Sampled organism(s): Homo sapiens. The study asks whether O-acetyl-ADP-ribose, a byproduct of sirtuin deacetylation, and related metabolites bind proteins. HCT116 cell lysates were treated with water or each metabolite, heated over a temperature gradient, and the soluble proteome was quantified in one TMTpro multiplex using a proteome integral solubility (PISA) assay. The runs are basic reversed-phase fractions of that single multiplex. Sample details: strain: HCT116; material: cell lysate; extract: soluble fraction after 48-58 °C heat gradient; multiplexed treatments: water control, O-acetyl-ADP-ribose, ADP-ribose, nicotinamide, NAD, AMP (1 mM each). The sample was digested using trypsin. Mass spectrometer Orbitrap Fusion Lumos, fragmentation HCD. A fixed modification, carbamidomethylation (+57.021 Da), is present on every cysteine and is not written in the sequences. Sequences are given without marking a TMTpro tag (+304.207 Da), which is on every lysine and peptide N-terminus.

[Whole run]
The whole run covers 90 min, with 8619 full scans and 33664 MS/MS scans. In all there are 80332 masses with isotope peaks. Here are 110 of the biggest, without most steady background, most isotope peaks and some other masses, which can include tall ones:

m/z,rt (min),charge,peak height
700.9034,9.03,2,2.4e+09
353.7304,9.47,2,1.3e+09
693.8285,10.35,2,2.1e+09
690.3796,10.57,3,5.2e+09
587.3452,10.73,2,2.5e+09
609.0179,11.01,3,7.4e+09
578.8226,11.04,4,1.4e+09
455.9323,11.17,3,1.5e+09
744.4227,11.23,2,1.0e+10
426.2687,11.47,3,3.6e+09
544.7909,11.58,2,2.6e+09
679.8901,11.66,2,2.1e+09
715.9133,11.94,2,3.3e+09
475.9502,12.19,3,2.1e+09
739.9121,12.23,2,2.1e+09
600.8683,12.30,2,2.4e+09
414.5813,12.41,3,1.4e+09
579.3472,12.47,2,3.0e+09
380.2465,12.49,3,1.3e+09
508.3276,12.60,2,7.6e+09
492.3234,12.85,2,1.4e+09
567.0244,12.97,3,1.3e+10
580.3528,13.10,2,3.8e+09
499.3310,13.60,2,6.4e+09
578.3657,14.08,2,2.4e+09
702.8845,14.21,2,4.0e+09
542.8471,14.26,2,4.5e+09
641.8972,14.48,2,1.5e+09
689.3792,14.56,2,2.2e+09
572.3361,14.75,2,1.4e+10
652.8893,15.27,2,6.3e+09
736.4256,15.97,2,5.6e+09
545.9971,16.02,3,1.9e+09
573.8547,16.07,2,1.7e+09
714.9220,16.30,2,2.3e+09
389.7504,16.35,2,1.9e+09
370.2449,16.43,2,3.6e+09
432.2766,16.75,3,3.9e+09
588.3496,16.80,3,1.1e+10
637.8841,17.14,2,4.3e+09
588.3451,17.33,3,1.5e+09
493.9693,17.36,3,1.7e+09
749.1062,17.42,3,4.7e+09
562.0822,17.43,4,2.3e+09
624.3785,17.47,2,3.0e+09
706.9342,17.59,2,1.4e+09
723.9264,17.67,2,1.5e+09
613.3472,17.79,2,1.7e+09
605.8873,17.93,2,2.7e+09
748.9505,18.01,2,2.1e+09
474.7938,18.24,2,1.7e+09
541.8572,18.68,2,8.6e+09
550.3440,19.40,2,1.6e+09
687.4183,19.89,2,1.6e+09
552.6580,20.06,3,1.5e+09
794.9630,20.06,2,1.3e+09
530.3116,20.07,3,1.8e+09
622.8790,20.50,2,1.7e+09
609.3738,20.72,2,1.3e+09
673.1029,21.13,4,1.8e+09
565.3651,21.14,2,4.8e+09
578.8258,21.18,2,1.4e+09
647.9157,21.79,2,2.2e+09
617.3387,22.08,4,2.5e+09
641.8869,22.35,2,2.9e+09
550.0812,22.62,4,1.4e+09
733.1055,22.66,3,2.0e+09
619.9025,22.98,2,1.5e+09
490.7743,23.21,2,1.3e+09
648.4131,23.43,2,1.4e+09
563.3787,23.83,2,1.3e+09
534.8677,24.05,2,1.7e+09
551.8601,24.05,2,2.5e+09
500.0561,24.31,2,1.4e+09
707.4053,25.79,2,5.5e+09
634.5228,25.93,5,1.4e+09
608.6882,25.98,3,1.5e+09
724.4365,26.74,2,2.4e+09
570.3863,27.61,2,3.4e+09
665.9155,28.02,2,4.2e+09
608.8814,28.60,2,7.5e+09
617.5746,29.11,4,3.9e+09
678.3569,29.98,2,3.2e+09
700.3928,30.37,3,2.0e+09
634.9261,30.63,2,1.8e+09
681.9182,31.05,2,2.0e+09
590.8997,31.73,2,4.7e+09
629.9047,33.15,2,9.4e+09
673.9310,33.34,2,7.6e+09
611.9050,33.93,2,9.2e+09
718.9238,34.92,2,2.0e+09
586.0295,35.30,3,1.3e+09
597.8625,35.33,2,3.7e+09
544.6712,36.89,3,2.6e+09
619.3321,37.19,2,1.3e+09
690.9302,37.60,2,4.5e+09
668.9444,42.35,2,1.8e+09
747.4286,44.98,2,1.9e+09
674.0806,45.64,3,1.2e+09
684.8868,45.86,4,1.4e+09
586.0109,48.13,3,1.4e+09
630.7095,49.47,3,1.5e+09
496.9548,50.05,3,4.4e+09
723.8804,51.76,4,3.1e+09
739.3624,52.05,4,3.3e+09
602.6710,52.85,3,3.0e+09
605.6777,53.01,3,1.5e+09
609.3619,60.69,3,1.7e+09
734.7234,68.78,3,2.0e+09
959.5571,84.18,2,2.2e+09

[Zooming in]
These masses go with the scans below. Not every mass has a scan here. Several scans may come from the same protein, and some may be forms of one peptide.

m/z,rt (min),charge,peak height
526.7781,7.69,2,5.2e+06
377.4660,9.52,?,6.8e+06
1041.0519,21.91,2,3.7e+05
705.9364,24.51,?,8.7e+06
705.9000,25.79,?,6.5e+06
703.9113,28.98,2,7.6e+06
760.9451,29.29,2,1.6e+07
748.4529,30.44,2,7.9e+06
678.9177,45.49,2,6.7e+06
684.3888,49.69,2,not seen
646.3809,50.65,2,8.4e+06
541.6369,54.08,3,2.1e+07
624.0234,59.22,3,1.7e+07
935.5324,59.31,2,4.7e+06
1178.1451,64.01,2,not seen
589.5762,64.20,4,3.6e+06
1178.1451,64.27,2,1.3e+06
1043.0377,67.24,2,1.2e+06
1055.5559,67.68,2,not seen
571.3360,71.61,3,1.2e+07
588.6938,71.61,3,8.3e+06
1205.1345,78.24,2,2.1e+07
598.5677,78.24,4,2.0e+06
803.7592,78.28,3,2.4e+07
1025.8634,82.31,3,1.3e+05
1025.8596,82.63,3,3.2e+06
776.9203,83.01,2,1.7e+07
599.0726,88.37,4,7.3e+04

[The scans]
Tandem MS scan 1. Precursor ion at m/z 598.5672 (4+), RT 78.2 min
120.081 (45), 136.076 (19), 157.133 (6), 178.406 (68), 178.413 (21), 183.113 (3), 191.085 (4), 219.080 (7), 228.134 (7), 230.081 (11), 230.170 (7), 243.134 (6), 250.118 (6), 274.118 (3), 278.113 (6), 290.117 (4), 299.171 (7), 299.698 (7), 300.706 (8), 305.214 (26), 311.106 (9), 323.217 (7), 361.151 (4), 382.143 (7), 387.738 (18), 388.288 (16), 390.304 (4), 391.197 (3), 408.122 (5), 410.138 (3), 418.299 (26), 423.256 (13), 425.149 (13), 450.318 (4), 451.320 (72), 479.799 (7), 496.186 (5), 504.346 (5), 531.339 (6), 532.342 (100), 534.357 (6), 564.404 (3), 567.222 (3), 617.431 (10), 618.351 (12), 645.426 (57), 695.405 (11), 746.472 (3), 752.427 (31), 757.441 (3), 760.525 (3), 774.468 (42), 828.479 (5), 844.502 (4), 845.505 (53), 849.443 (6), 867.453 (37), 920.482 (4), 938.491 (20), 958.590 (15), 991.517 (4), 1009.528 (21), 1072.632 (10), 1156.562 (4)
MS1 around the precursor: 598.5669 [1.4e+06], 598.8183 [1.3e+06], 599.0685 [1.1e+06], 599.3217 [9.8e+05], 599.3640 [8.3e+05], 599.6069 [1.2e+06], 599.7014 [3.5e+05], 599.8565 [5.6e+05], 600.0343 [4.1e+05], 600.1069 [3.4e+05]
Rank 1: LNLEAINYM[+15.9949]AADGD[-18.0106]FK
Est. probability: 90%
Source protein: Galectin-1 (LGALS1, P09382)
Ions assigned: 120.081: immonium F | 136.076: immonium Y | 191.085: internal-M[+15.9949]A-28 | 219.080: internal-M[+15.9949]A | 228.134: internal-NL | 243.134: internal-LE | 250.118: internal-NY-28 | 278.113: internal-NY | 290.117: internal-M[+15.9949]AA | 299.171: internal-AIN | 299.698: y2^2 | 305.214: tag ion | 311.106: internal-YM[+15.9949] | 382.143: internal-YM[+15.9949]A | 390.304: a1 | 391.197: internal-INY | 418.299: b1 | 425.149: internal-NYM[+15.9949] | 451.320: y1 | 496.186: internal-NYM[+15.9949]A | 504.346: a2 | 532.342: b2 | 617.431: a3 | 645.426: b3 | 695.405: y3 | 746.472: a4 | 752.427: y4 | 757.441: b4-17 | 774.468: b4 | 828.479: b5-17 | 845.505: b5 | 849.443: y5-18 | 867.453: y5 | 920.482: y6-18 | 938.491: y6 | 958.590: b6 | 991.517: y7-18 | 1009.528: y7 | 1072.632: b7 | 1156.562: y8

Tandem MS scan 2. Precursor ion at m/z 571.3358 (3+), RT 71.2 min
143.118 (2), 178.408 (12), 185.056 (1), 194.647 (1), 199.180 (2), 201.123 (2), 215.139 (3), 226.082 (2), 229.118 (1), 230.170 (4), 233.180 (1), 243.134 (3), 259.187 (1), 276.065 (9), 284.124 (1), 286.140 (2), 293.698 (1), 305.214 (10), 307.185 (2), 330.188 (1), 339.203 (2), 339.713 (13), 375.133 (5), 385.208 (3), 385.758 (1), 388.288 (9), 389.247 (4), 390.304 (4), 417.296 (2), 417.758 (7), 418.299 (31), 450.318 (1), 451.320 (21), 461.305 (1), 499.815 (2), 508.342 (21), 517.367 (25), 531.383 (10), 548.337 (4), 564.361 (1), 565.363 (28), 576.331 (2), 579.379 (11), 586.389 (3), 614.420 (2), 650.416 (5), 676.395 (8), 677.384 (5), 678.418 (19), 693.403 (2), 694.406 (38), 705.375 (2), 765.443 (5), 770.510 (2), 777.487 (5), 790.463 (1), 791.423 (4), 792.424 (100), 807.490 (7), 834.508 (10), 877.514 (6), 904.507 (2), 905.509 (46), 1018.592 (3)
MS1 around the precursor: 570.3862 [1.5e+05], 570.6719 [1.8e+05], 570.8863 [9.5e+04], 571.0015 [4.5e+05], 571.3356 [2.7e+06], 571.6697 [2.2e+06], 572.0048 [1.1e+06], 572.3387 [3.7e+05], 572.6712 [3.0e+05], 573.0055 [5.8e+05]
Rank 1: IVCDLIENK
Est. probability: 99%
Source protein: Unconventional myosin-Ie (MYO1E, Q12965)
Ions assigned: 201.123: internal-DL-28 | 215.139: internal-IE-28 | 229.118: internal-DL | 243.134: internal-IE | 276.065: internal-CD | 305.214: tag ion | 375.133: internal-VCD | 390.304: a1 | 418.299: b1 | 451.320: y1 | 517.367: b2 | 548.337: y2-17 | 565.363: y2 | 676.395: y3-18 | 694.406: y3 | 790.463: y4-17 | 792.424: b4 | 807.490: y4 | 877.514: a5 | 905.509: b5 | 1018.592: b6

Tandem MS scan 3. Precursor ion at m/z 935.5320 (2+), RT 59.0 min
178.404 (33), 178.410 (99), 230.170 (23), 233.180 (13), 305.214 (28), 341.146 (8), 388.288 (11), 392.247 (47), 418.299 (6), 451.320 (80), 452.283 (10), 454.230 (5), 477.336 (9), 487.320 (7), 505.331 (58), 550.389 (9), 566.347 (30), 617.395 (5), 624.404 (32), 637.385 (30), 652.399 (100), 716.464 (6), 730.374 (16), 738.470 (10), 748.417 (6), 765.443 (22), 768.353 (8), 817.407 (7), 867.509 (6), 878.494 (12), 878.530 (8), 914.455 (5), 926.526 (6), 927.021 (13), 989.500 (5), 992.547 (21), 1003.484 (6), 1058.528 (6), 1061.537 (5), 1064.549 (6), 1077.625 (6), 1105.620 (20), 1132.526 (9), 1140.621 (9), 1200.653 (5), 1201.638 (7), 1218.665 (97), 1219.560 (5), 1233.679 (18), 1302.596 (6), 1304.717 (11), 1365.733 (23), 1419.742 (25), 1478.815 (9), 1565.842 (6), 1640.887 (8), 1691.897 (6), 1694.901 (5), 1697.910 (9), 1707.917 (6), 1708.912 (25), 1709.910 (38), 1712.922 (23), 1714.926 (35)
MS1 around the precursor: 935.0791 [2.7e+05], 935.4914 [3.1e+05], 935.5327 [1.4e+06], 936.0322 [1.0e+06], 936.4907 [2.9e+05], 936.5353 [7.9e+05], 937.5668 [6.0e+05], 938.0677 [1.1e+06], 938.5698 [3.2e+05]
Rank 1: SLFPENLQADK
Est. probability: 99%
Source protein: Unconventional myosin-Ie (MYO1E, Q12965)
Ions assigned: 305.214: tag ion | 341.146: internal-PEN | 392.247: b1 | 451.320: y1 | 454.230: internal-PENL | 477.336: a2 | 487.320: b2-18 | 505.331: b2 | 566.347: y2 | 624.404: a3 | 637.385: y3 | 652.399: b3 | 748.417: y4-17 | 765.443: y4 | 878.494: b5 | 878.530: y5 | 926.526: p-18^2 | 927.021: p-17^2 | 1077.625: a7 | 1105.620: b7 | 1200.653: y8-18 | 1201.638: y8-17 | 1218.665: y8 | 1233.679: b8 | 1304.717: b9 | 1365.733: y9 | 1419.742: b10 | 1478.815: y10

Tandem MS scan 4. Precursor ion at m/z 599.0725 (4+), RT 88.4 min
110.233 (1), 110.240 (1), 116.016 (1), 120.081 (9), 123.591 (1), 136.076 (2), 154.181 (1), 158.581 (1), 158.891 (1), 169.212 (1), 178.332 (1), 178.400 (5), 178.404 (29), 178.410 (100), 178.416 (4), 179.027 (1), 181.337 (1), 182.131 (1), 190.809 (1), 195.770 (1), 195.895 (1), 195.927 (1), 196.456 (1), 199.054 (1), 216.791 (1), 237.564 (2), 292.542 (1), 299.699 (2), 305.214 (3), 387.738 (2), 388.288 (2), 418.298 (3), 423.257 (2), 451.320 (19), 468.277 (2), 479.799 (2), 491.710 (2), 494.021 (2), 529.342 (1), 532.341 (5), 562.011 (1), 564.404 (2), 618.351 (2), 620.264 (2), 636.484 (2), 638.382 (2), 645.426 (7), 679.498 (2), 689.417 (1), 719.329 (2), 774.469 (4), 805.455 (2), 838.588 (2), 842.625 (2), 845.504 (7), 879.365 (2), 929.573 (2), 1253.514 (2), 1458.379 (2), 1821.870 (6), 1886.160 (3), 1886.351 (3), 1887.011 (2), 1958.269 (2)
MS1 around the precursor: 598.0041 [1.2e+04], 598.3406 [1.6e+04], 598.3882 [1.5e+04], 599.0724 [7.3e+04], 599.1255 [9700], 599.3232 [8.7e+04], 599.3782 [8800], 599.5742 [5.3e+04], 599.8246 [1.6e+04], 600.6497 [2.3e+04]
Against scan 1, this peptide measures about 2.02 Da heavier. The peaks in common include scan 1's b1, b2, b3, b4, b5, y1 and y2^2.
Rank 1: LNLEAINYMAADGDFK
Est. probability: 90%
Source protein: Galectin-1 (LGALS1, P09382)
Ions assigned: 120.081: immonium F | 136.076: immonium Y | 299.699: y2^2 | 305.214: tag ion | 418.298: b1 | 451.320: y1 | 532.341: b2 | 645.426: b3 | 774.469: b4 | 845.504: b5

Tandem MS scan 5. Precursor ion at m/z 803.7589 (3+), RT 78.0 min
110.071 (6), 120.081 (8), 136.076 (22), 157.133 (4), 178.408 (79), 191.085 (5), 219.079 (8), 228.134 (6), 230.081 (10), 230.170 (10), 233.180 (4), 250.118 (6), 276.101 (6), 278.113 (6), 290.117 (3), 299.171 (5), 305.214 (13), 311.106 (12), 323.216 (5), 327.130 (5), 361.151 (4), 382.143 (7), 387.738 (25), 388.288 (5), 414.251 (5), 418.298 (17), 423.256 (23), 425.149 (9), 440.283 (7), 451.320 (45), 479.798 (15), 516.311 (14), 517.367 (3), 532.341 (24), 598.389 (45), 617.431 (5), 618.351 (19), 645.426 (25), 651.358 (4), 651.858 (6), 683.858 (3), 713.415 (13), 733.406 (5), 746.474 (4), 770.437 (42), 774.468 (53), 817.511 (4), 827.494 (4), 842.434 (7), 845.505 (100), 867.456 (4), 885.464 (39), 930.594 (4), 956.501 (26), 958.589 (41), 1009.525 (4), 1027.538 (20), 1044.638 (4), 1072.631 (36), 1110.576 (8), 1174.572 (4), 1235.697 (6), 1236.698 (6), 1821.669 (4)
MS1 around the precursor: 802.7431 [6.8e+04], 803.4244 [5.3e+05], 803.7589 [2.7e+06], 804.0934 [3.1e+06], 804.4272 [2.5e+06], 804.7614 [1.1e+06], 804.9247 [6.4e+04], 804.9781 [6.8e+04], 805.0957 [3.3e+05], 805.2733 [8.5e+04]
Against scan 4, this peptide measures about 15.99 Da heavier. The peaks in common include scan 4's b1, b2, b3, b4, b5 and y1.
Rank 1: LNLEAINYM[+15.9949]AADGDFK
Est. probability: 99%
Source protein: Galectin-1 (LGALS1, P09382)
Ions assigned: 120.081: immonium F | 136.076: immonium Y | 191.085: internal-M[+15.9949]A-28 | 219.079: internal-M[+15.9949]A | 228.134: internal-NL | 250.118: internal-NY-28 | 278.113: internal-NY | 290.117: internal-M[+15.9949]AA | 299.171: internal-AIN | 305.214: tag ion | 311.106: internal-YM[+15.9949] | 382.143: internal-YM[+15.9949]A | 418.298: b1 | 425.149: internal-NYM[+15.9949] | 451.320: y1 | 532.341: b2 | 598.389: y2 | 617.431: a3 | 645.426: b3 | 713.415: y3 | 746.474: a4 | 770.437: y4 | 774.468: b4 | 817.511: a5 | 827.494: b5-18 | 845.505: b5 | 867.456: y5-18 | 885.464: y5 | 930.594: a6 | 956.501: y6 | 958.589: b6 | 1009.525: y7-18 | 1027.538: y7 | 1044.638: a7 | 1072.631: b7 | 1110.576: y8-64 | 1174.572: y8 | 1235.697: b8 | 1236.698: b8 isotope

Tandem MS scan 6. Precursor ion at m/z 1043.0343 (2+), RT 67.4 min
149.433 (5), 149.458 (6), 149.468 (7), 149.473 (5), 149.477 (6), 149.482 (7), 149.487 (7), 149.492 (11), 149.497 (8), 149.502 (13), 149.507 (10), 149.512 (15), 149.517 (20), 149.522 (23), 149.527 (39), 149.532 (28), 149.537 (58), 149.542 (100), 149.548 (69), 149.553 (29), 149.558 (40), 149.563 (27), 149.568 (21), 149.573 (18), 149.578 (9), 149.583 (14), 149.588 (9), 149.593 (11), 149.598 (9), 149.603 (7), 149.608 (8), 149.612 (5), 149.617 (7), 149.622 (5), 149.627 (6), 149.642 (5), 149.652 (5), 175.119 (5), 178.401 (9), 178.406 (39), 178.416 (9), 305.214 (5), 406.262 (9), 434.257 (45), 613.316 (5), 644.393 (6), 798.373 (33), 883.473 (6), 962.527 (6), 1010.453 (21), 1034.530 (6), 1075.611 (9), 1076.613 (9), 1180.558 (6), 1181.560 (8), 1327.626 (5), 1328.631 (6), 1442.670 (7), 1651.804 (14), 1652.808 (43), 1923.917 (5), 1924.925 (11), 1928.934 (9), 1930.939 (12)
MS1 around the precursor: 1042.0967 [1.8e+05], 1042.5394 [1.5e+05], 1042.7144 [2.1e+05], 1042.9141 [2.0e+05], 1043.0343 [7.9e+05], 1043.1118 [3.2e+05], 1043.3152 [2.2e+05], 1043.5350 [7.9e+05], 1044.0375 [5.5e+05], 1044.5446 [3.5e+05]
Rank 1: EPLNFGIPDGSTGFSSR
Est. probability: 99%
Source protein: Receptor-binding cancer antigen expressed on SiSo cells (EBAG9, O00559)
Ions assigned: 175.119: y1 | 305.214: tag ion | 406.262: a1 | 434.257: b1 | 644.393: b3 | 798.373: y8 | 962.527: b6 | 1010.453: y10 | 1075.611: b7 | 1076.613: b7 isotope | 1180.558: y12 | 1181.560: y12 isotope | 1327.626: y13 | 1328.631: y13 isotope | 1651.804: y16

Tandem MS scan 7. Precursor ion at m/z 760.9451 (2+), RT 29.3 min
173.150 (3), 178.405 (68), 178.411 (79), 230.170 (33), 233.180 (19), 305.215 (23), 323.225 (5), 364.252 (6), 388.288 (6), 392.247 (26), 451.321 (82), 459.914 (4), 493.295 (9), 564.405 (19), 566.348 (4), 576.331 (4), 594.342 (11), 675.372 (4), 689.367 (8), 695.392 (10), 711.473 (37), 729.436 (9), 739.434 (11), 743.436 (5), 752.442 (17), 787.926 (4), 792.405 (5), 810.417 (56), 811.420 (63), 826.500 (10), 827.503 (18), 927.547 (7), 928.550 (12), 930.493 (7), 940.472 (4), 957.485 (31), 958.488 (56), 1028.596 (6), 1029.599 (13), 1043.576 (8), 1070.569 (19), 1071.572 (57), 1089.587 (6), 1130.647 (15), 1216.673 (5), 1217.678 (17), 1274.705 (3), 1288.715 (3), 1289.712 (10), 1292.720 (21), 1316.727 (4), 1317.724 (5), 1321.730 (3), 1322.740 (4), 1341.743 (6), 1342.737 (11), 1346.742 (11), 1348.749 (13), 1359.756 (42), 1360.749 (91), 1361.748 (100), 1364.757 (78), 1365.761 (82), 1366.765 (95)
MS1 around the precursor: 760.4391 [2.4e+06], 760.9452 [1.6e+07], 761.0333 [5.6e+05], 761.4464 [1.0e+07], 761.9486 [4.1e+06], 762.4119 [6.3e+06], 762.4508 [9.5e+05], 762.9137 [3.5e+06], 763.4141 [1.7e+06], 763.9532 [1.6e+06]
Rank 1: STTTDFIK
Est. probability: 99%
Source protein: Isocitrate dehydrogenase [NAD] subunit beta, mitochondrial (IDH3B, O43837)
Ions assigned: 305.215: tag ion | 364.252: a1 | 392.247: b1 | 451.321: y1 | 493.295: b2 | 564.405: y2 | 566.348: a3 | 576.331: b3-18 | 594.342: b3 | 695.392: b4 | 711.473: y3 | 792.405: b5-18 | 810.417: b5 | 826.500: y4 | 927.547: y5 | 957.485: b6 | 1028.596: y6 | 1070.569: b7

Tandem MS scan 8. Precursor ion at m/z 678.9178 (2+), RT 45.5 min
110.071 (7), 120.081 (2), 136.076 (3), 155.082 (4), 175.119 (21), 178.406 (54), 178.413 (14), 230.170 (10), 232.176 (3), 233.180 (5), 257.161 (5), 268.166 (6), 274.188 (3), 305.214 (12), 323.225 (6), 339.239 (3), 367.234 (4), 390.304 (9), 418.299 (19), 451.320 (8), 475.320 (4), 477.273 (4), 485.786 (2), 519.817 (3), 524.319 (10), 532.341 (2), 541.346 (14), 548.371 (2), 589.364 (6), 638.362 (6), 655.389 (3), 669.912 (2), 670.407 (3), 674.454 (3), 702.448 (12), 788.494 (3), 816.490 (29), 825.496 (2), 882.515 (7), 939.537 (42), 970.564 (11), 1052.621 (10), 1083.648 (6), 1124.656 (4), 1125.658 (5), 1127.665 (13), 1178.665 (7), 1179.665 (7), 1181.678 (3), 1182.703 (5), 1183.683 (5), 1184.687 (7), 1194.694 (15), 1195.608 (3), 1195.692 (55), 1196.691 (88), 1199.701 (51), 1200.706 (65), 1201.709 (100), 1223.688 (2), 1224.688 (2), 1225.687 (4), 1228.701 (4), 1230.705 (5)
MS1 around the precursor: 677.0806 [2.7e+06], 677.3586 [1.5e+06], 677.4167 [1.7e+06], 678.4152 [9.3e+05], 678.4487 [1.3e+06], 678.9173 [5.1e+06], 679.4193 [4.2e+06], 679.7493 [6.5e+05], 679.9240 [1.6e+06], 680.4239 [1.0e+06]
Rank 1: LGGGLNPGLVR
Est. probability: 99%
Source protein: WD repeat-containing protein 81 (WDR81, Q562E7)
Ions assigned: 175.119: y1 | 257.161: y2-17 | 268.166: internal-PGL | 274.188: y2 | 305.214: tag ion | 367.234: internal-PGLV | 390.304: a1 | 418.299: b1 | 475.320: b2 | 524.319: y5-17 | 532.341: b3 | 541.346: y5 | 589.364: b4 | 638.362: y6-17 | 655.389: y6 | 669.912: p-18^2 | 670.407: p-17^2 | 674.454: a5 | 702.448: b5 | 788.494: a6 | 816.490: b6 | 825.496: y8 | 882.515: y9 | 939.537: y10 | 970.564: b8 | 1083.648: b9

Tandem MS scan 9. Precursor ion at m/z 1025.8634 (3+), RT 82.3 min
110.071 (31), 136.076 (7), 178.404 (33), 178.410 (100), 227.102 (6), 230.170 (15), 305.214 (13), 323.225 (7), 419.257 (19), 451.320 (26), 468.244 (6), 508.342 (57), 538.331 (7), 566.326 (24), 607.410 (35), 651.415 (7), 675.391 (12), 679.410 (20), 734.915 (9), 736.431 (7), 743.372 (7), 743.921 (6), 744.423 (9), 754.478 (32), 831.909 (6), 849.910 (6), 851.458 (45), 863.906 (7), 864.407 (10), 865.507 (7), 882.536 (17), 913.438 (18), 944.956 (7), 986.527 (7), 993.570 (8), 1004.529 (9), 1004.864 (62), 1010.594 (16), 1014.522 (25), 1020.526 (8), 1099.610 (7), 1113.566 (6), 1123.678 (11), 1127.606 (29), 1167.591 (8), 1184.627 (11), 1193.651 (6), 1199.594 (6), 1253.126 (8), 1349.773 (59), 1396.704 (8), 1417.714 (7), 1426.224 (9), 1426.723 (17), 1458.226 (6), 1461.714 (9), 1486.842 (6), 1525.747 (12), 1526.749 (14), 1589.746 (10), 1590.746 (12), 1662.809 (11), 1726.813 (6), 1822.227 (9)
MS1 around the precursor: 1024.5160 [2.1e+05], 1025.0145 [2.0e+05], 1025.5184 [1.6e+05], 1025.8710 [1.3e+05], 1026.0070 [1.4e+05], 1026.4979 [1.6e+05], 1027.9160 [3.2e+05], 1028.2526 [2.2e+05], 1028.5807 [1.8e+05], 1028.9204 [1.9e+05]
Rank 1: NFIGDYIGM[+15.9949]EEHPELQQFVGK
Est. probability: 99%
Source protein: Unconventional myosin-Ie (MYO1E, Q12965)
Ions assigned: 110.071: immonium H | 136.076: immonium Y | 227.102: internal-PE | 305.214: tag ion | 419.257: b1 | 451.320: y1 | 468.244: internal-PELQ | 508.342: y2 | 538.331: a2 | 566.326: b2 | 607.410: y3 | 651.415: a3 | 675.391: y9^2 | 679.410: b3 | 734.915: y10-18^2 | 736.431: b4 | 743.372: internal-PELQQF | 743.921: y10^2 | 744.423: y10^2 isotope | 754.478: y4 | 851.458: b5 | 863.906: b12^2 | 864.407: b12^2 isotope | 865.507: y5-17 | 882.536: y5 | 986.527: a6 | 993.570: y6-17 | 1004.529: p-64^3 | 1010.594: y6 | 1014.522: b6 | 1099.610: a7 | 1123.678: y7 | 1127.606: b7 | 1167.591: b8-17 | 1184.627: b8 | 1349.773: y9 | 1396.704: b10-64 | 1486.842: y10 | 1525.747: b11-64 | 1526.749: b11-64 isotope | 1589.746: b11 | 1590.746: b11 isotope | 1662.809: b12-64 | 1726.813: b12

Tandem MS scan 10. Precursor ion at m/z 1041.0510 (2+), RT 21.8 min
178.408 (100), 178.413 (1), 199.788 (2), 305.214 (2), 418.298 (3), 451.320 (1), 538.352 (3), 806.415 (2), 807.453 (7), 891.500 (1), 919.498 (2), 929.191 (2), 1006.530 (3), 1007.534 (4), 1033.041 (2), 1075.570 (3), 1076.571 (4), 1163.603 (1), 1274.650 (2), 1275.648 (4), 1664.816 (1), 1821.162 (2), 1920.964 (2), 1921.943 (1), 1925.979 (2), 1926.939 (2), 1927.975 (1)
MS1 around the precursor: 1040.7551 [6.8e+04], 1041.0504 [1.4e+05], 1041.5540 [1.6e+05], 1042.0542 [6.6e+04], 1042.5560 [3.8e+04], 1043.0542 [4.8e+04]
Rank 1: ICNGGLSPGNPGDSK
Est. probability: 99%
Source protein: Inactive tyrosine-protein kinase PEAK1 (PEAK1, Q9H792)
Ions assigned: 305.214: tag ion | 418.298: b1 | 451.320: y1 | 538.352: y2 | 806.415: b5 | 807.453: y5 | 891.500: a6 | 919.498: b6 | 1006.530: b7 | 1007.534: b7 isotope | 1075.570: y8 | 1076.571: y8 isotope | 1274.650: b10 | 1275.648: b10 isotope

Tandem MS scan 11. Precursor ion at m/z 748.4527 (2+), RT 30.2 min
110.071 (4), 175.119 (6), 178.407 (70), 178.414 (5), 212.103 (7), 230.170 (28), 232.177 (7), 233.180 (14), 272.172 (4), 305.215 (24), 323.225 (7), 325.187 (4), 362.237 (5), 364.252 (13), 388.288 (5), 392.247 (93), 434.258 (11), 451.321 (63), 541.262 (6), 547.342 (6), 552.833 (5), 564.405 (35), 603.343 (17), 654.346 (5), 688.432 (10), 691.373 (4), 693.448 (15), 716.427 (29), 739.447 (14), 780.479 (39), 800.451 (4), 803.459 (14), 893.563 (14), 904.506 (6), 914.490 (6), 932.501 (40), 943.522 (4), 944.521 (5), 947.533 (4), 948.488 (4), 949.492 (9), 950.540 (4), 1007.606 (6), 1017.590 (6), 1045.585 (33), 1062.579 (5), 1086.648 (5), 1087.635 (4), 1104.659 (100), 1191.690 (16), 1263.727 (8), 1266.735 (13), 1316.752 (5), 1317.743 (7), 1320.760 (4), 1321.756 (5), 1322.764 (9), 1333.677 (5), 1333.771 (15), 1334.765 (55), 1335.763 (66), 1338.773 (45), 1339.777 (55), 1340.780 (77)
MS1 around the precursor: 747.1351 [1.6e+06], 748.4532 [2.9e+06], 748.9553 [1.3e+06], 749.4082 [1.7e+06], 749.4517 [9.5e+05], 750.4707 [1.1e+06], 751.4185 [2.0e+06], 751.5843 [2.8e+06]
Rank 1: SPNLSEIK
Est. probability: 99%
Source protein: Inactive tyrosine-protein kinase PEAK1 (PEAK1, Q9H792)
Ions assigned: 212.103: internal-PN | 305.215: tag ion | 325.187: internal-PNL | 364.252: a1 | 392.247: b1 | 451.321: y1 | 541.262: internal-PNLSE | 552.833: y7^2 | 564.405: y2 | 603.343: b3 | 654.346: internal-PNLSEI | 688.432: a4 | 693.448: y3 | 716.427: b4 | 739.447: p-18^2 | 780.479: y4 | 803.459: b5 | 893.563: y5 | 904.506: a6 | 914.490: b6-18 | 932.501: b6 | 1007.606: y6 | 1017.590: a7 | 1045.585: b7 | 1086.648: y7-18 | 1087.635: y7-17 | 1104.659: y7

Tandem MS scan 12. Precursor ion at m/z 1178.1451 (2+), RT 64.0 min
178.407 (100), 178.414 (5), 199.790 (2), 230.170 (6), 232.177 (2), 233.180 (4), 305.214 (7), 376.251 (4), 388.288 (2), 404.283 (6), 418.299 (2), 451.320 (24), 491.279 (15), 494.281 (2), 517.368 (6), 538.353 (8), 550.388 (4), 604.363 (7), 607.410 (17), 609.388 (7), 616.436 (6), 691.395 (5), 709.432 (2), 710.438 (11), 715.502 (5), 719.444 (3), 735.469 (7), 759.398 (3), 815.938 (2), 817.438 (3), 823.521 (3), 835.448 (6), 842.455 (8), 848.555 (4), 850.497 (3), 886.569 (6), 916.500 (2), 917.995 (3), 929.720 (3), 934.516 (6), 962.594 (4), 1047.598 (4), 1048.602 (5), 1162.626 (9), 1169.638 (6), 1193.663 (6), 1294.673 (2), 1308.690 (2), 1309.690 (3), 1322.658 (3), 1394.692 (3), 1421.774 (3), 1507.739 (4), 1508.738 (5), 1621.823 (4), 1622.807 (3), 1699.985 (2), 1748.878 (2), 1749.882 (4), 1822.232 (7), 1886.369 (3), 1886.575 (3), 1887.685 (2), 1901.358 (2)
Rank 1: ADLSGSVLDCANLQGVK
Est. probability: 99%
Source protein: BTB/POZ domain-containing protein KCTD9 (KCTD9, Q7L273)
Ions assigned: 305.214: tag ion | 376.251: b1 | 451.320: y1 | 491.279: b2 | 550.388: y2 | 604.363: b3 | 607.410: y3 | 691.395: b4 | 735.469: y4 | 817.438: b6-18 | 835.448: b6 | 848.555: y5 | 916.500: b7-18 | 934.516: b7 | 962.594: y6 | 1047.598: b8 | 1048.602: b8 isotope | 1162.626: b9 | 1169.638: p-17^2 | 1193.663: y8 | 1308.690: y9 | 1309.690: y9 isotope | 1322.658: b10 | 1421.774: y10 | 1507.739: b12 | 1508.738: b12 isotope | 1748.878: b14 | 1749.882: b14 isotope

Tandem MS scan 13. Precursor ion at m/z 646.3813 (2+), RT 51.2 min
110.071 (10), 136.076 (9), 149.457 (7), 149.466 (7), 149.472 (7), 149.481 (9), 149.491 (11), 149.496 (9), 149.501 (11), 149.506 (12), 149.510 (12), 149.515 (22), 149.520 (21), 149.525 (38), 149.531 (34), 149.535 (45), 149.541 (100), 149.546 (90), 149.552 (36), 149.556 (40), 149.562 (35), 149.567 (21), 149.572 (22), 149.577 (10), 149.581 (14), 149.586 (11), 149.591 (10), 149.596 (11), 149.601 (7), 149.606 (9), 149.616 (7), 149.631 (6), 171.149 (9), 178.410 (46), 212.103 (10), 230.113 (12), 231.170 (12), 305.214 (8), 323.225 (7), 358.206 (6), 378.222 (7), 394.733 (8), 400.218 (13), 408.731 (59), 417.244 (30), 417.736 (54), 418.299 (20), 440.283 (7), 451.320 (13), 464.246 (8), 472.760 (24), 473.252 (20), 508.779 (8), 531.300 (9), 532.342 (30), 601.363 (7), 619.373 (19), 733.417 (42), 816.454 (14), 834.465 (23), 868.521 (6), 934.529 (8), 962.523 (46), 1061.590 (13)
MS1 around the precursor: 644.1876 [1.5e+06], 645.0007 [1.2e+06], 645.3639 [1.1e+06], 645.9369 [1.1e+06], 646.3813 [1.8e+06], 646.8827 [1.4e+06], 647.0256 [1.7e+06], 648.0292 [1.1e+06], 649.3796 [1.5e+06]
Rank 1: LNSNTQVVL
Est. probability: 99%
Source protein: Eukaryotic initiation factor 4A-I (EIF4A1, P60842)
Ions assigned: 231.170: y2 | 305.214: tag ion | 418.299: b1 | 532.342: b2 | 601.363: b3-18 | 619.373: b3 | 733.417: b4 | 816.454: b5-18 | 834.465: b5 | 934.529: a6 | 962.523: b6 | 1061.590: b7

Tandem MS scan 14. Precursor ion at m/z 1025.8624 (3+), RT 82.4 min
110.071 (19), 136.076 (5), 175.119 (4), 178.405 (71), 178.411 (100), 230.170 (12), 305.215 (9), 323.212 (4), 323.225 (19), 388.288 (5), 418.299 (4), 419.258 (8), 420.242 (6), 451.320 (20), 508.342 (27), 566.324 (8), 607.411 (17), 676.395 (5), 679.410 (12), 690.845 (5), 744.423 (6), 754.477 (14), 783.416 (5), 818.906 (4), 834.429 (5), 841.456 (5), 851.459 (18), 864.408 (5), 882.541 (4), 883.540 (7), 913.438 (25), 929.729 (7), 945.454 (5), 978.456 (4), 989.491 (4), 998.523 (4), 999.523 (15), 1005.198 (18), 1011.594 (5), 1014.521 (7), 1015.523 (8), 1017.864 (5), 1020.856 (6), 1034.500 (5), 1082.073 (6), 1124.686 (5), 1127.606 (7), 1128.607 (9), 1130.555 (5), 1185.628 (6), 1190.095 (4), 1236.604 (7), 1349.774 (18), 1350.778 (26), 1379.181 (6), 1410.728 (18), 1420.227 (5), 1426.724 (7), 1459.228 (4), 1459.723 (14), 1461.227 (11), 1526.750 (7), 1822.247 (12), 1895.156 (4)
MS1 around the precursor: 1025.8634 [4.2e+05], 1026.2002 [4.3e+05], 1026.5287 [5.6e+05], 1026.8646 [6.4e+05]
The same precursor as scan 9 and at about the same time. The peaks in common include scan 9's b6, b7, y1, y2, y3, y4, y5 and y9.
Rank 1: NFIGDYIGM[+15.9949]EEHPELQQFVGK
Est. probability: 99%
Source protein: Unconventional myosin-Ie (MYO1E, Q12965)
Ions assigned: 110.071: immonium H | 136.076: immonium Y | 305.215: tag ion | 419.258: b1 | 451.320: y1 | 508.342: y2 | 566.324: b2 | 607.411: y3 | 679.410: b3 | 754.477: y4 | 834.429: b5-17 | 851.459: b5 | 882.541: y5 | 1014.521: b6 | 1015.523: b6 isotope | 1127.606: b7 | 1128.607: b7 isotope | 1190.095: y18-18^2 | 1349.774: y9 | 1350.778: y9 isotope

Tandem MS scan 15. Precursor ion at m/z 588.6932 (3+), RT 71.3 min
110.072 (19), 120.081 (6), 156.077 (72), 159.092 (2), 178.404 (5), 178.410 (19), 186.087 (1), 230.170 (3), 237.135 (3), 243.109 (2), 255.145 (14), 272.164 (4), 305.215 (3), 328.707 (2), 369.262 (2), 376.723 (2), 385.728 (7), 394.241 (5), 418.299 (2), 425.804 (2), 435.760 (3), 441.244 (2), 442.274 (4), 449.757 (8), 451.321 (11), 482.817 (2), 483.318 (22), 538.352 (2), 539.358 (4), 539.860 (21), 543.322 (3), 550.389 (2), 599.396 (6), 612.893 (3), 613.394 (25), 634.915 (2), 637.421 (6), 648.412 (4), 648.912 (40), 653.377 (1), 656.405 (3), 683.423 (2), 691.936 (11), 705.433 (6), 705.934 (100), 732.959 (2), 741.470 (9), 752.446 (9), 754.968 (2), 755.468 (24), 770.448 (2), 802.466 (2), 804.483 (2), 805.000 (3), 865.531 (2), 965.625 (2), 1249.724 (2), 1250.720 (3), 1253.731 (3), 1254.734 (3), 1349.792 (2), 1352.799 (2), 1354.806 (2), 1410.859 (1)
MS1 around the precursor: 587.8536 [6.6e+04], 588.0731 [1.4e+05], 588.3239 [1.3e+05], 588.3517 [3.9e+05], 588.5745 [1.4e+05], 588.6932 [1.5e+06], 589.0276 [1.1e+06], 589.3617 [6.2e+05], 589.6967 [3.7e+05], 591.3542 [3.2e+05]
Rank 1: KLDLFANVVH
Est. probability: 99%
Source protein: Isocitrate dehydrogenase [NAD] subunit beta, mitochondrial (IDH3B, O43837)
Ions assigned: 110.072: immonium H | 120.081: immonium F | 156.077: y1 | 186.087: internal-AN | 237.135: y2-18 | 255.145: y2 | 305.215: tag ion | 369.262: b1^2 | 425.804: b2^2 | 483.318: b3^2 | 539.860: b4^2 | 613.394: b5^2 | 648.912: b6^2 | 705.934: b7^2 | 755.468: b8^2 | 805.000: b9^2 | 965.625: b3 | 1410.859: b7

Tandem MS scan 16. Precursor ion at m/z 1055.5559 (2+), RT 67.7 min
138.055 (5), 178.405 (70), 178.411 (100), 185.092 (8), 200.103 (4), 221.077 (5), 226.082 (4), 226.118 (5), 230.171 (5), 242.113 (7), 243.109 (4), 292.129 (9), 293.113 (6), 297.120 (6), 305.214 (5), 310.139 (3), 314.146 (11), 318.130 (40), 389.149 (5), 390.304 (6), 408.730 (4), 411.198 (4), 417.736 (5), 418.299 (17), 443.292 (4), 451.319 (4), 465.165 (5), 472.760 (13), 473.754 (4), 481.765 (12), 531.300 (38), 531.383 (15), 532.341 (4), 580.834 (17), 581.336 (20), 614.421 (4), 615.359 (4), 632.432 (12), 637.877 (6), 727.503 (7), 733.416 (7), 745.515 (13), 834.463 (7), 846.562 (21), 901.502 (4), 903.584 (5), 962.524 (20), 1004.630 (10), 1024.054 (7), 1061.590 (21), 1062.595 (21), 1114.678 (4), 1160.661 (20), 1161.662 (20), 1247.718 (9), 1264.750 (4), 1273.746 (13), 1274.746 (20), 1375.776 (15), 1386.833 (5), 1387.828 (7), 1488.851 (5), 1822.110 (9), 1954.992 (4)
Against scan 13, the neutral mass is about 818.35 Da heavier. Shared peaks include scan 13's b1, b2, b4, b5, b6 and b7.
Rank 1: LNSNTQVVLLSATM[+15.9949]PSD
Est. probability: 99%
Source protein: Eukaryotic initiation factor 4A-I (EIF4A1, P60842)
Ions assigned: 221.077: y2 | 305.214: tag ion | 318.130: y3 | 390.304: a1 | 418.299: b1 | 465.165: y4 | 532.341: b2 | 733.416: b4 | 834.463: b5 | 962.524: b6 | 1061.590: b7 | 1062.595: b7 isotope | 1160.661: b8 | 1161.662: b8 isotope | 1273.746: b9 | 1274.746: b9 isotope | 1386.833: b10 | 1387.828: b10 isotope

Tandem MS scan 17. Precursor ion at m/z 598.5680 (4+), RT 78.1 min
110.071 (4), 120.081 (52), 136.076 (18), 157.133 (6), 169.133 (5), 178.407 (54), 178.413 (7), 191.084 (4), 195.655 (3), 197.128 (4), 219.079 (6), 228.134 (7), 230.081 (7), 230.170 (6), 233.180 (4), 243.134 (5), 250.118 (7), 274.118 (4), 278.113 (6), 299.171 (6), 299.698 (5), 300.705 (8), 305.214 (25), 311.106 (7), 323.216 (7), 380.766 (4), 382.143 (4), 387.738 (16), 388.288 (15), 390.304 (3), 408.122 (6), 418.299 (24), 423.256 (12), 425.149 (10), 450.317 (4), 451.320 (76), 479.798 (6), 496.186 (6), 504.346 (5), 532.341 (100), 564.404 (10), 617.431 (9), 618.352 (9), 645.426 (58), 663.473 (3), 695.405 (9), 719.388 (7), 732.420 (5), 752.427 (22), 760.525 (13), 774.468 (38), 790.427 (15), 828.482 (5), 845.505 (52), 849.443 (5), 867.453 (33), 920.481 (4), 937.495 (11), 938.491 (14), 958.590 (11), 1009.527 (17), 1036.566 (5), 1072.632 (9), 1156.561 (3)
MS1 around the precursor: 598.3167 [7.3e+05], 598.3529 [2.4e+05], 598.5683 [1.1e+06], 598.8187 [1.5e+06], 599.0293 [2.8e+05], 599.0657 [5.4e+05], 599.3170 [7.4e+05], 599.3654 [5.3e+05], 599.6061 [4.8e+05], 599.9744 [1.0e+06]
The same precursor as scan 1 and at about the same time. Shared peaks include scan 1's y1, y2^2, y3, y4, y5, y6, y7 and y8.
Rank 1: LNLEAINYM[+15.9949]AADGD[-18.0106]FK
Est. probability: 90%
Source protein: Galectin-1 (LGALS1, P09382)
Ions assigned: 120.081: immonium F | 136.076: immonium Y | 191.084: internal-M[+15.9949]A-28 | 219.079: internal-M[+15.9949]A | 228.134: internal-NL | 243.134: internal-LE | 250.118: internal-NY-28 | 278.113: internal-NY | 299.171: internal-AIN | 299.698: y2^2 | 305.214: tag ion | 311.106: internal-YM[+15.9949] | 382.143: internal-YM[+15.9949]A | 390.304: a1 | 418.299: b1 | 425.149: internal-NYM[+15.9949] | 451.320: y1 | 496.186: internal-NYM[+15.9949]A | 504.346: a2 | 532.341: b2 | 617.431: a3 | 645.426: b3 | 695.405: y3 | 752.427: y4 | 774.468: b4 | 828.482: b5-17 | 845.505: b5 | 849.443: y5-18 | 867.453: y5 | 920.481: y6-18 | 938.491: y6 | 958.590: b6 | 1009.527: y7 | 1072.632: b7 | 1156.561: y8

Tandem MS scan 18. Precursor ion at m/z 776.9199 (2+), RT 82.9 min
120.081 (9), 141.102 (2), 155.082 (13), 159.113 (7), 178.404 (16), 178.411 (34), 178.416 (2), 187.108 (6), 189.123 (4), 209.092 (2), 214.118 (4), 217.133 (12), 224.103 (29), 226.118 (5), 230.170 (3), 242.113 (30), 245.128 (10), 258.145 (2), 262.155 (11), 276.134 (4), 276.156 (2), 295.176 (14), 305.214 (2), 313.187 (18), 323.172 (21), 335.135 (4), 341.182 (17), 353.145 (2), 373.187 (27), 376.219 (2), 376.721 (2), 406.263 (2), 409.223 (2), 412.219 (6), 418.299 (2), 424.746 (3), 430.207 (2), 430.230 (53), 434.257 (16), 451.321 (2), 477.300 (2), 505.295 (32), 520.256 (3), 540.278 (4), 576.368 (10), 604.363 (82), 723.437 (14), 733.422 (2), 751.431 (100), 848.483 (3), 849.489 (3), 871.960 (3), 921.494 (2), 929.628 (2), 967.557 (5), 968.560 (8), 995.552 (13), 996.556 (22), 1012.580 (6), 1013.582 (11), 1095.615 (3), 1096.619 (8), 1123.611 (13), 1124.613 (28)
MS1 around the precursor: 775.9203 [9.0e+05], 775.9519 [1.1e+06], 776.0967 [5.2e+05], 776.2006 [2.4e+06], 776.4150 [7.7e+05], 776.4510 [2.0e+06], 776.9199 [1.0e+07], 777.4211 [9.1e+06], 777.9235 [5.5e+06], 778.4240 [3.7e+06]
Rank 1: EAVFPFQPGSVA
Est. probability: 99%
Source protein: Galectin-1 (LGALS1, P09382)
Ions assigned: 120.081: immonium F | 155.082: internal-PG | 159.113: internal-SV-28 | 187.108: internal-SV | 189.123: y2 | 217.133: internal-FP-28 | 224.103: internal-PGS-18 | 226.118: internal-QP | 242.113: internal-PGS | 245.128: internal-FP | 258.145: y3-18 | 276.134: internal-FQ | 276.156: y3 | 305.214: tag ion | 341.182: internal-PGSV | 373.187: internal-PFQ | 406.263: a1 | 412.219: y5-18 | 430.207: internal-FQPG | 430.230: y5 | 434.257: b1 | 477.300: a2 | 505.295: b2 | 520.256: internal-FPFQ | 540.278: y6-18 | 576.368: a3 | 604.363: b3 | 723.437: a4 | 733.422: b4-18 | 751.431: b4 | 848.483: b5 | 967.557: a6 | 995.552: b6 | 1095.615: a7 | 1123.611: b7

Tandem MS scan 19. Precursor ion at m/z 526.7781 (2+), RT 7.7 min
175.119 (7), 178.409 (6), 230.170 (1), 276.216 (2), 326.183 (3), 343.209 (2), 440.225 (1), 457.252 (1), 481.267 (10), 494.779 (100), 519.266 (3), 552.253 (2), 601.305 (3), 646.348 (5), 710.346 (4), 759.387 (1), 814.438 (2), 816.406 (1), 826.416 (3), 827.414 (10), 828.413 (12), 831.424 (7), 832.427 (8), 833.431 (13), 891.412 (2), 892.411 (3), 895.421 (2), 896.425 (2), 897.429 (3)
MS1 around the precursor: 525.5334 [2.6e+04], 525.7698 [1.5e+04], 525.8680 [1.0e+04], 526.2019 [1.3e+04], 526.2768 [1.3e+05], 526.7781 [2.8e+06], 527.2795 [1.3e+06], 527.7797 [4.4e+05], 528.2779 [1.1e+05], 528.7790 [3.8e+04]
Rank 1: M[+15.9949]GSNPAR
Est. probability: 90%
Source protein: Elongation factor G, mitochondrial (GFM1, Q96RP9)
Ions assigned: 175.119: y1 | 326.183: y3-17 | 343.209: y3 | 440.225: y4-17 | 457.252: y4 | 494.779: p-64^2 | 601.305: y6 | 646.348: b4-64 | 710.346: b4 | 814.438: b6-64

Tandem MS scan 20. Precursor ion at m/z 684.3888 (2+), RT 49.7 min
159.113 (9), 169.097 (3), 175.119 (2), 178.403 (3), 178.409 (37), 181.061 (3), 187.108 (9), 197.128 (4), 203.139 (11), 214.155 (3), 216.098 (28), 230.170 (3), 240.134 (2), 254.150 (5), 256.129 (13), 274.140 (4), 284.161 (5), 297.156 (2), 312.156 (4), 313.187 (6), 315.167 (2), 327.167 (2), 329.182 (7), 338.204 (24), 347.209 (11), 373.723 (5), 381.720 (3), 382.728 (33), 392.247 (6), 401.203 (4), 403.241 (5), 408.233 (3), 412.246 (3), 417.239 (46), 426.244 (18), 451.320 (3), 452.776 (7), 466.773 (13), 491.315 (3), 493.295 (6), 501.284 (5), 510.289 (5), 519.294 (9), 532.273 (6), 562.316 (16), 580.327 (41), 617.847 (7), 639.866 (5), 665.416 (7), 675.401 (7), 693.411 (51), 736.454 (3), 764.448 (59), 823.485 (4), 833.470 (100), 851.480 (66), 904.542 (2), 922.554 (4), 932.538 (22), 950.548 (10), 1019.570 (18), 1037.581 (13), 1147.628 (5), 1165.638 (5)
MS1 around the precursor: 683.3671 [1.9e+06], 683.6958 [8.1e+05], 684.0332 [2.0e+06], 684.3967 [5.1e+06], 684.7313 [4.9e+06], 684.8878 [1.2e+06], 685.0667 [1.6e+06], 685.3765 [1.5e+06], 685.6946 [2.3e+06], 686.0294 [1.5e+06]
Rank 1: STSLASVSQLA
Est. probability: 99%
Source protein: CDKN2A-interacting protein (CDKN2AIP, Q9NXV6)
Ions assigned: 159.113: internal-SV-28 | 169.097: internal-SV-18 | 187.108: internal-SV | 203.139: y2 | 216.098: internal-SQ | 256.129: internal-SVS-18 | 274.140: internal-SVS | 297.156: internal-VSQ-18 | 313.187: y3-18 | 315.167: internal-VSQ | 329.182: internal-SQL | 392.247: b1 | 401.203: y4-17 | 493.295: b2 | 562.316: b3-18 | 580.327: b3 | 665.416: a4 | 675.401: b4-18 | 693.411: b4 | 736.454: a5 | 764.448: b5 | 823.485: a6 | 833.470: b6-18 | 851.480: b6 | 922.554: a7 | 932.538: b7-18 | 950.548: b7 | 1019.570: b8-18 | 1037.581: b8 | 1147.628: b9-18 | 1165.638: b9

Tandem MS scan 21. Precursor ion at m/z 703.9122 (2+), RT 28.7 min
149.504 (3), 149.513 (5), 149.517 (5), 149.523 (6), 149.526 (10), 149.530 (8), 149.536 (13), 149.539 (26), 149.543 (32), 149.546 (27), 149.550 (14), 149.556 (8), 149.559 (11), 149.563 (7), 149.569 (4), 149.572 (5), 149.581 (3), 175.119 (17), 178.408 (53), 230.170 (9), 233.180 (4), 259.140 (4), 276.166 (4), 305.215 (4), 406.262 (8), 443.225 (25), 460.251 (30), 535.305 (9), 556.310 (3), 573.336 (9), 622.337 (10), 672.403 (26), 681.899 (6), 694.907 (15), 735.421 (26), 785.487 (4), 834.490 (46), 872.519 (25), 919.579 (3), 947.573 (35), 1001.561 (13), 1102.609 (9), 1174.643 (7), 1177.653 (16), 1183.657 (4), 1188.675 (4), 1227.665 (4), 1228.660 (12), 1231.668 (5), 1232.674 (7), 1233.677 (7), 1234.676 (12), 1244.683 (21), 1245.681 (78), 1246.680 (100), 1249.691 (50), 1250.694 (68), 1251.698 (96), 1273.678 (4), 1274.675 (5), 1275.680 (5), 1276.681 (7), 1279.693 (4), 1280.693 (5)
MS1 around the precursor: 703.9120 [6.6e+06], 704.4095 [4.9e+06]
Rank 1: TESLVIPSTR
Est. probability: 99%
Source protein: Phosphofurin acidic cluster sorting protein 2 (PACS2, Q86VP3)
Ions assigned: 175.119: y1 | 259.140: y2-17 | 276.166: y2 | 305.215: tag ion | 406.262: b1 | 443.225: y4-17 | 460.251: y4 | 535.305: b2 | 556.310: y5-17 | 573.336: y5 | 622.337: b3 | 672.403: y6 | 694.907: p-18^2 | 735.421: b4 | 785.487: y7 | 834.490: b5 | 872.519: y8 | 919.579: a6 | 947.573: b6 | 1001.561: y9

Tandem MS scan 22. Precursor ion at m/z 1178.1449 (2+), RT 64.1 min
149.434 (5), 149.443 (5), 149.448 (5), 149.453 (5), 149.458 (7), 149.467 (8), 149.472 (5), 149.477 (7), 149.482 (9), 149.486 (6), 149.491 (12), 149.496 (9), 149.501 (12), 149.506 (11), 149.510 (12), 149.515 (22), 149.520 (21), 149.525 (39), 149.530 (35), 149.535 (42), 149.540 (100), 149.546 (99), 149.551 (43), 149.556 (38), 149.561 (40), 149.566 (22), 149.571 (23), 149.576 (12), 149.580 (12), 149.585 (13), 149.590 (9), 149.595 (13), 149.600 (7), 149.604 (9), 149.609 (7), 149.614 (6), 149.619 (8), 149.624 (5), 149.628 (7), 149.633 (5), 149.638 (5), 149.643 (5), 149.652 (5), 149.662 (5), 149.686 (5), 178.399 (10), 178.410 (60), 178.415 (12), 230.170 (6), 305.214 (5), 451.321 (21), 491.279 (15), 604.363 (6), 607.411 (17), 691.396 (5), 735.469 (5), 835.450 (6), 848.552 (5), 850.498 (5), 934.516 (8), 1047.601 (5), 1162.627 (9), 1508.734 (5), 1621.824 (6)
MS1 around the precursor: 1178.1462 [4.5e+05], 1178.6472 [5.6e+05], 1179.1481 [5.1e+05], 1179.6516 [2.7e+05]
The same precursor as scan 12 and at about the same time. Shared peaks include that scan's b6, b7, b8, b9, y1, y3, y4 and y5.
Rank 1: ADLSGSVLDCANLQGVK
Est. probability: 90%
Source protein: BTB/POZ domain-containing protein KCTD9 (KCTD9, Q7L273)
Ions assigned: 305.214: tag ion | 451.321: y1 | 491.279: b2 | 604.363: b3 | 607.411: y3 | 691.396: b4 | 735.469: y4 | 835.450: b6 | 848.552: y5 | 934.516: b7 | 1047.601: b8 | 1162.627: b9

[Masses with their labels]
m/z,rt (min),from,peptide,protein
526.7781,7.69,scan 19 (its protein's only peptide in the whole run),M[+15.9949]GSNPAR,GFM1 (rests on one peptide)
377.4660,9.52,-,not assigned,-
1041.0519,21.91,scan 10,ICNGGLSPGNPGDSK,PEAK1
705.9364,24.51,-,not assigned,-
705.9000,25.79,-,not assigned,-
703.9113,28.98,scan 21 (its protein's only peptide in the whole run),TESLVIPSTR,PACS2 (rests on one peptide)
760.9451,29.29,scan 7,STTTDFIK,IDH3B
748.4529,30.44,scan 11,SPNLSEIK,PEAK1
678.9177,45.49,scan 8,LGGGLNPGLVR,WDR81
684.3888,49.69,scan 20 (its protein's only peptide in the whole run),STSLASVSQLA,CDKN2AIP (rests on one peptide)
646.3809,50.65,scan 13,LNSNTQVVL,EIF4A1
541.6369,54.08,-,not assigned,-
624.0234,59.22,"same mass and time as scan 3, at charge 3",SLFPENLQADK,MYO1E
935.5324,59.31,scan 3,SLFPENLQADK,MYO1E
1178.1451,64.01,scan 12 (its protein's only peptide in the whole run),ADLSGSVLDCANLQGVK,KCTD9 (rests on one peptide)
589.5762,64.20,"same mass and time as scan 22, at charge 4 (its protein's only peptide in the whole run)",ADLSGSVLDCANLQGVK,KCTD9 (rests on one peptide)
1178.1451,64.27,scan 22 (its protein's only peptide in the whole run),ADLSGSVLDCANLQGVK,KCTD9 (rests on one peptide)
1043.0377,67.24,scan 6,EPLNFGIPDGSTGFSSR,EBAG9
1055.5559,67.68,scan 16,LNSNTQVVLLSATM[+15.9949]PSD,EIF4A1
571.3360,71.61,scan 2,IVCDLIENK,MYO1E
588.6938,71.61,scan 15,KLDLFANVVH,IDH3B
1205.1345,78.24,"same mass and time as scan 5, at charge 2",LNLEAINYM[+15.9949]AADGDFK,LGALS1
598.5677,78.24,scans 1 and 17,LNLEAINYM[+15.9949]AADGD[-18.0106]FK,LGALS1
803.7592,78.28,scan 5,LNLEAINYM[+15.9949]AADGDFK,LGALS1
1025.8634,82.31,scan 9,NFIGDYIGM[+15.9949]EEHPELQQFVGK,MYO1E
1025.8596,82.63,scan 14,NFIGDYIGM[+15.9949]EEHPELQQFVGK,MYO1E
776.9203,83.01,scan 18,EAVFPFQPGSVA,LGALS1
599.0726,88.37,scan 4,LNLEAINYMAADGDFK,LGALS1

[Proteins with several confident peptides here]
- Scans 1, 4, 5, 17 and 18: 2 peptides of Galectin-1 (LGALS1, P09382). These scans cover residues 75-86 and 113-128 of its 135 residues.
- Scans 2, 3, 9 and 14: 3 peptides of Unconventional myosin-Ie (MYO1E, Q12965). These scans cover residues 445-453, 544-554 and 740-760 of its 1108 residues.
- Scans 7 and 15: 2 peptides of Isocitrate dehydrogenase [NAD] subunit beta, mitochondrial (IDH3B, O43837). These scans cover residues 135-144 and 367-374 of its 385 residues.
- Scans 10 and 11: 2 peptides of Inactive tyrosine-protein kinase PEAK1 (PEAK1, Q9H792). These scans cover residues 364-378 and 587-594 of its 1746 residues.
- Scans 13 and 16: 2 peptides of Eukaryotic initiation factor 4A-I (EIF4A1, P60842). These scans cover residues 203-219 of its 406 residues.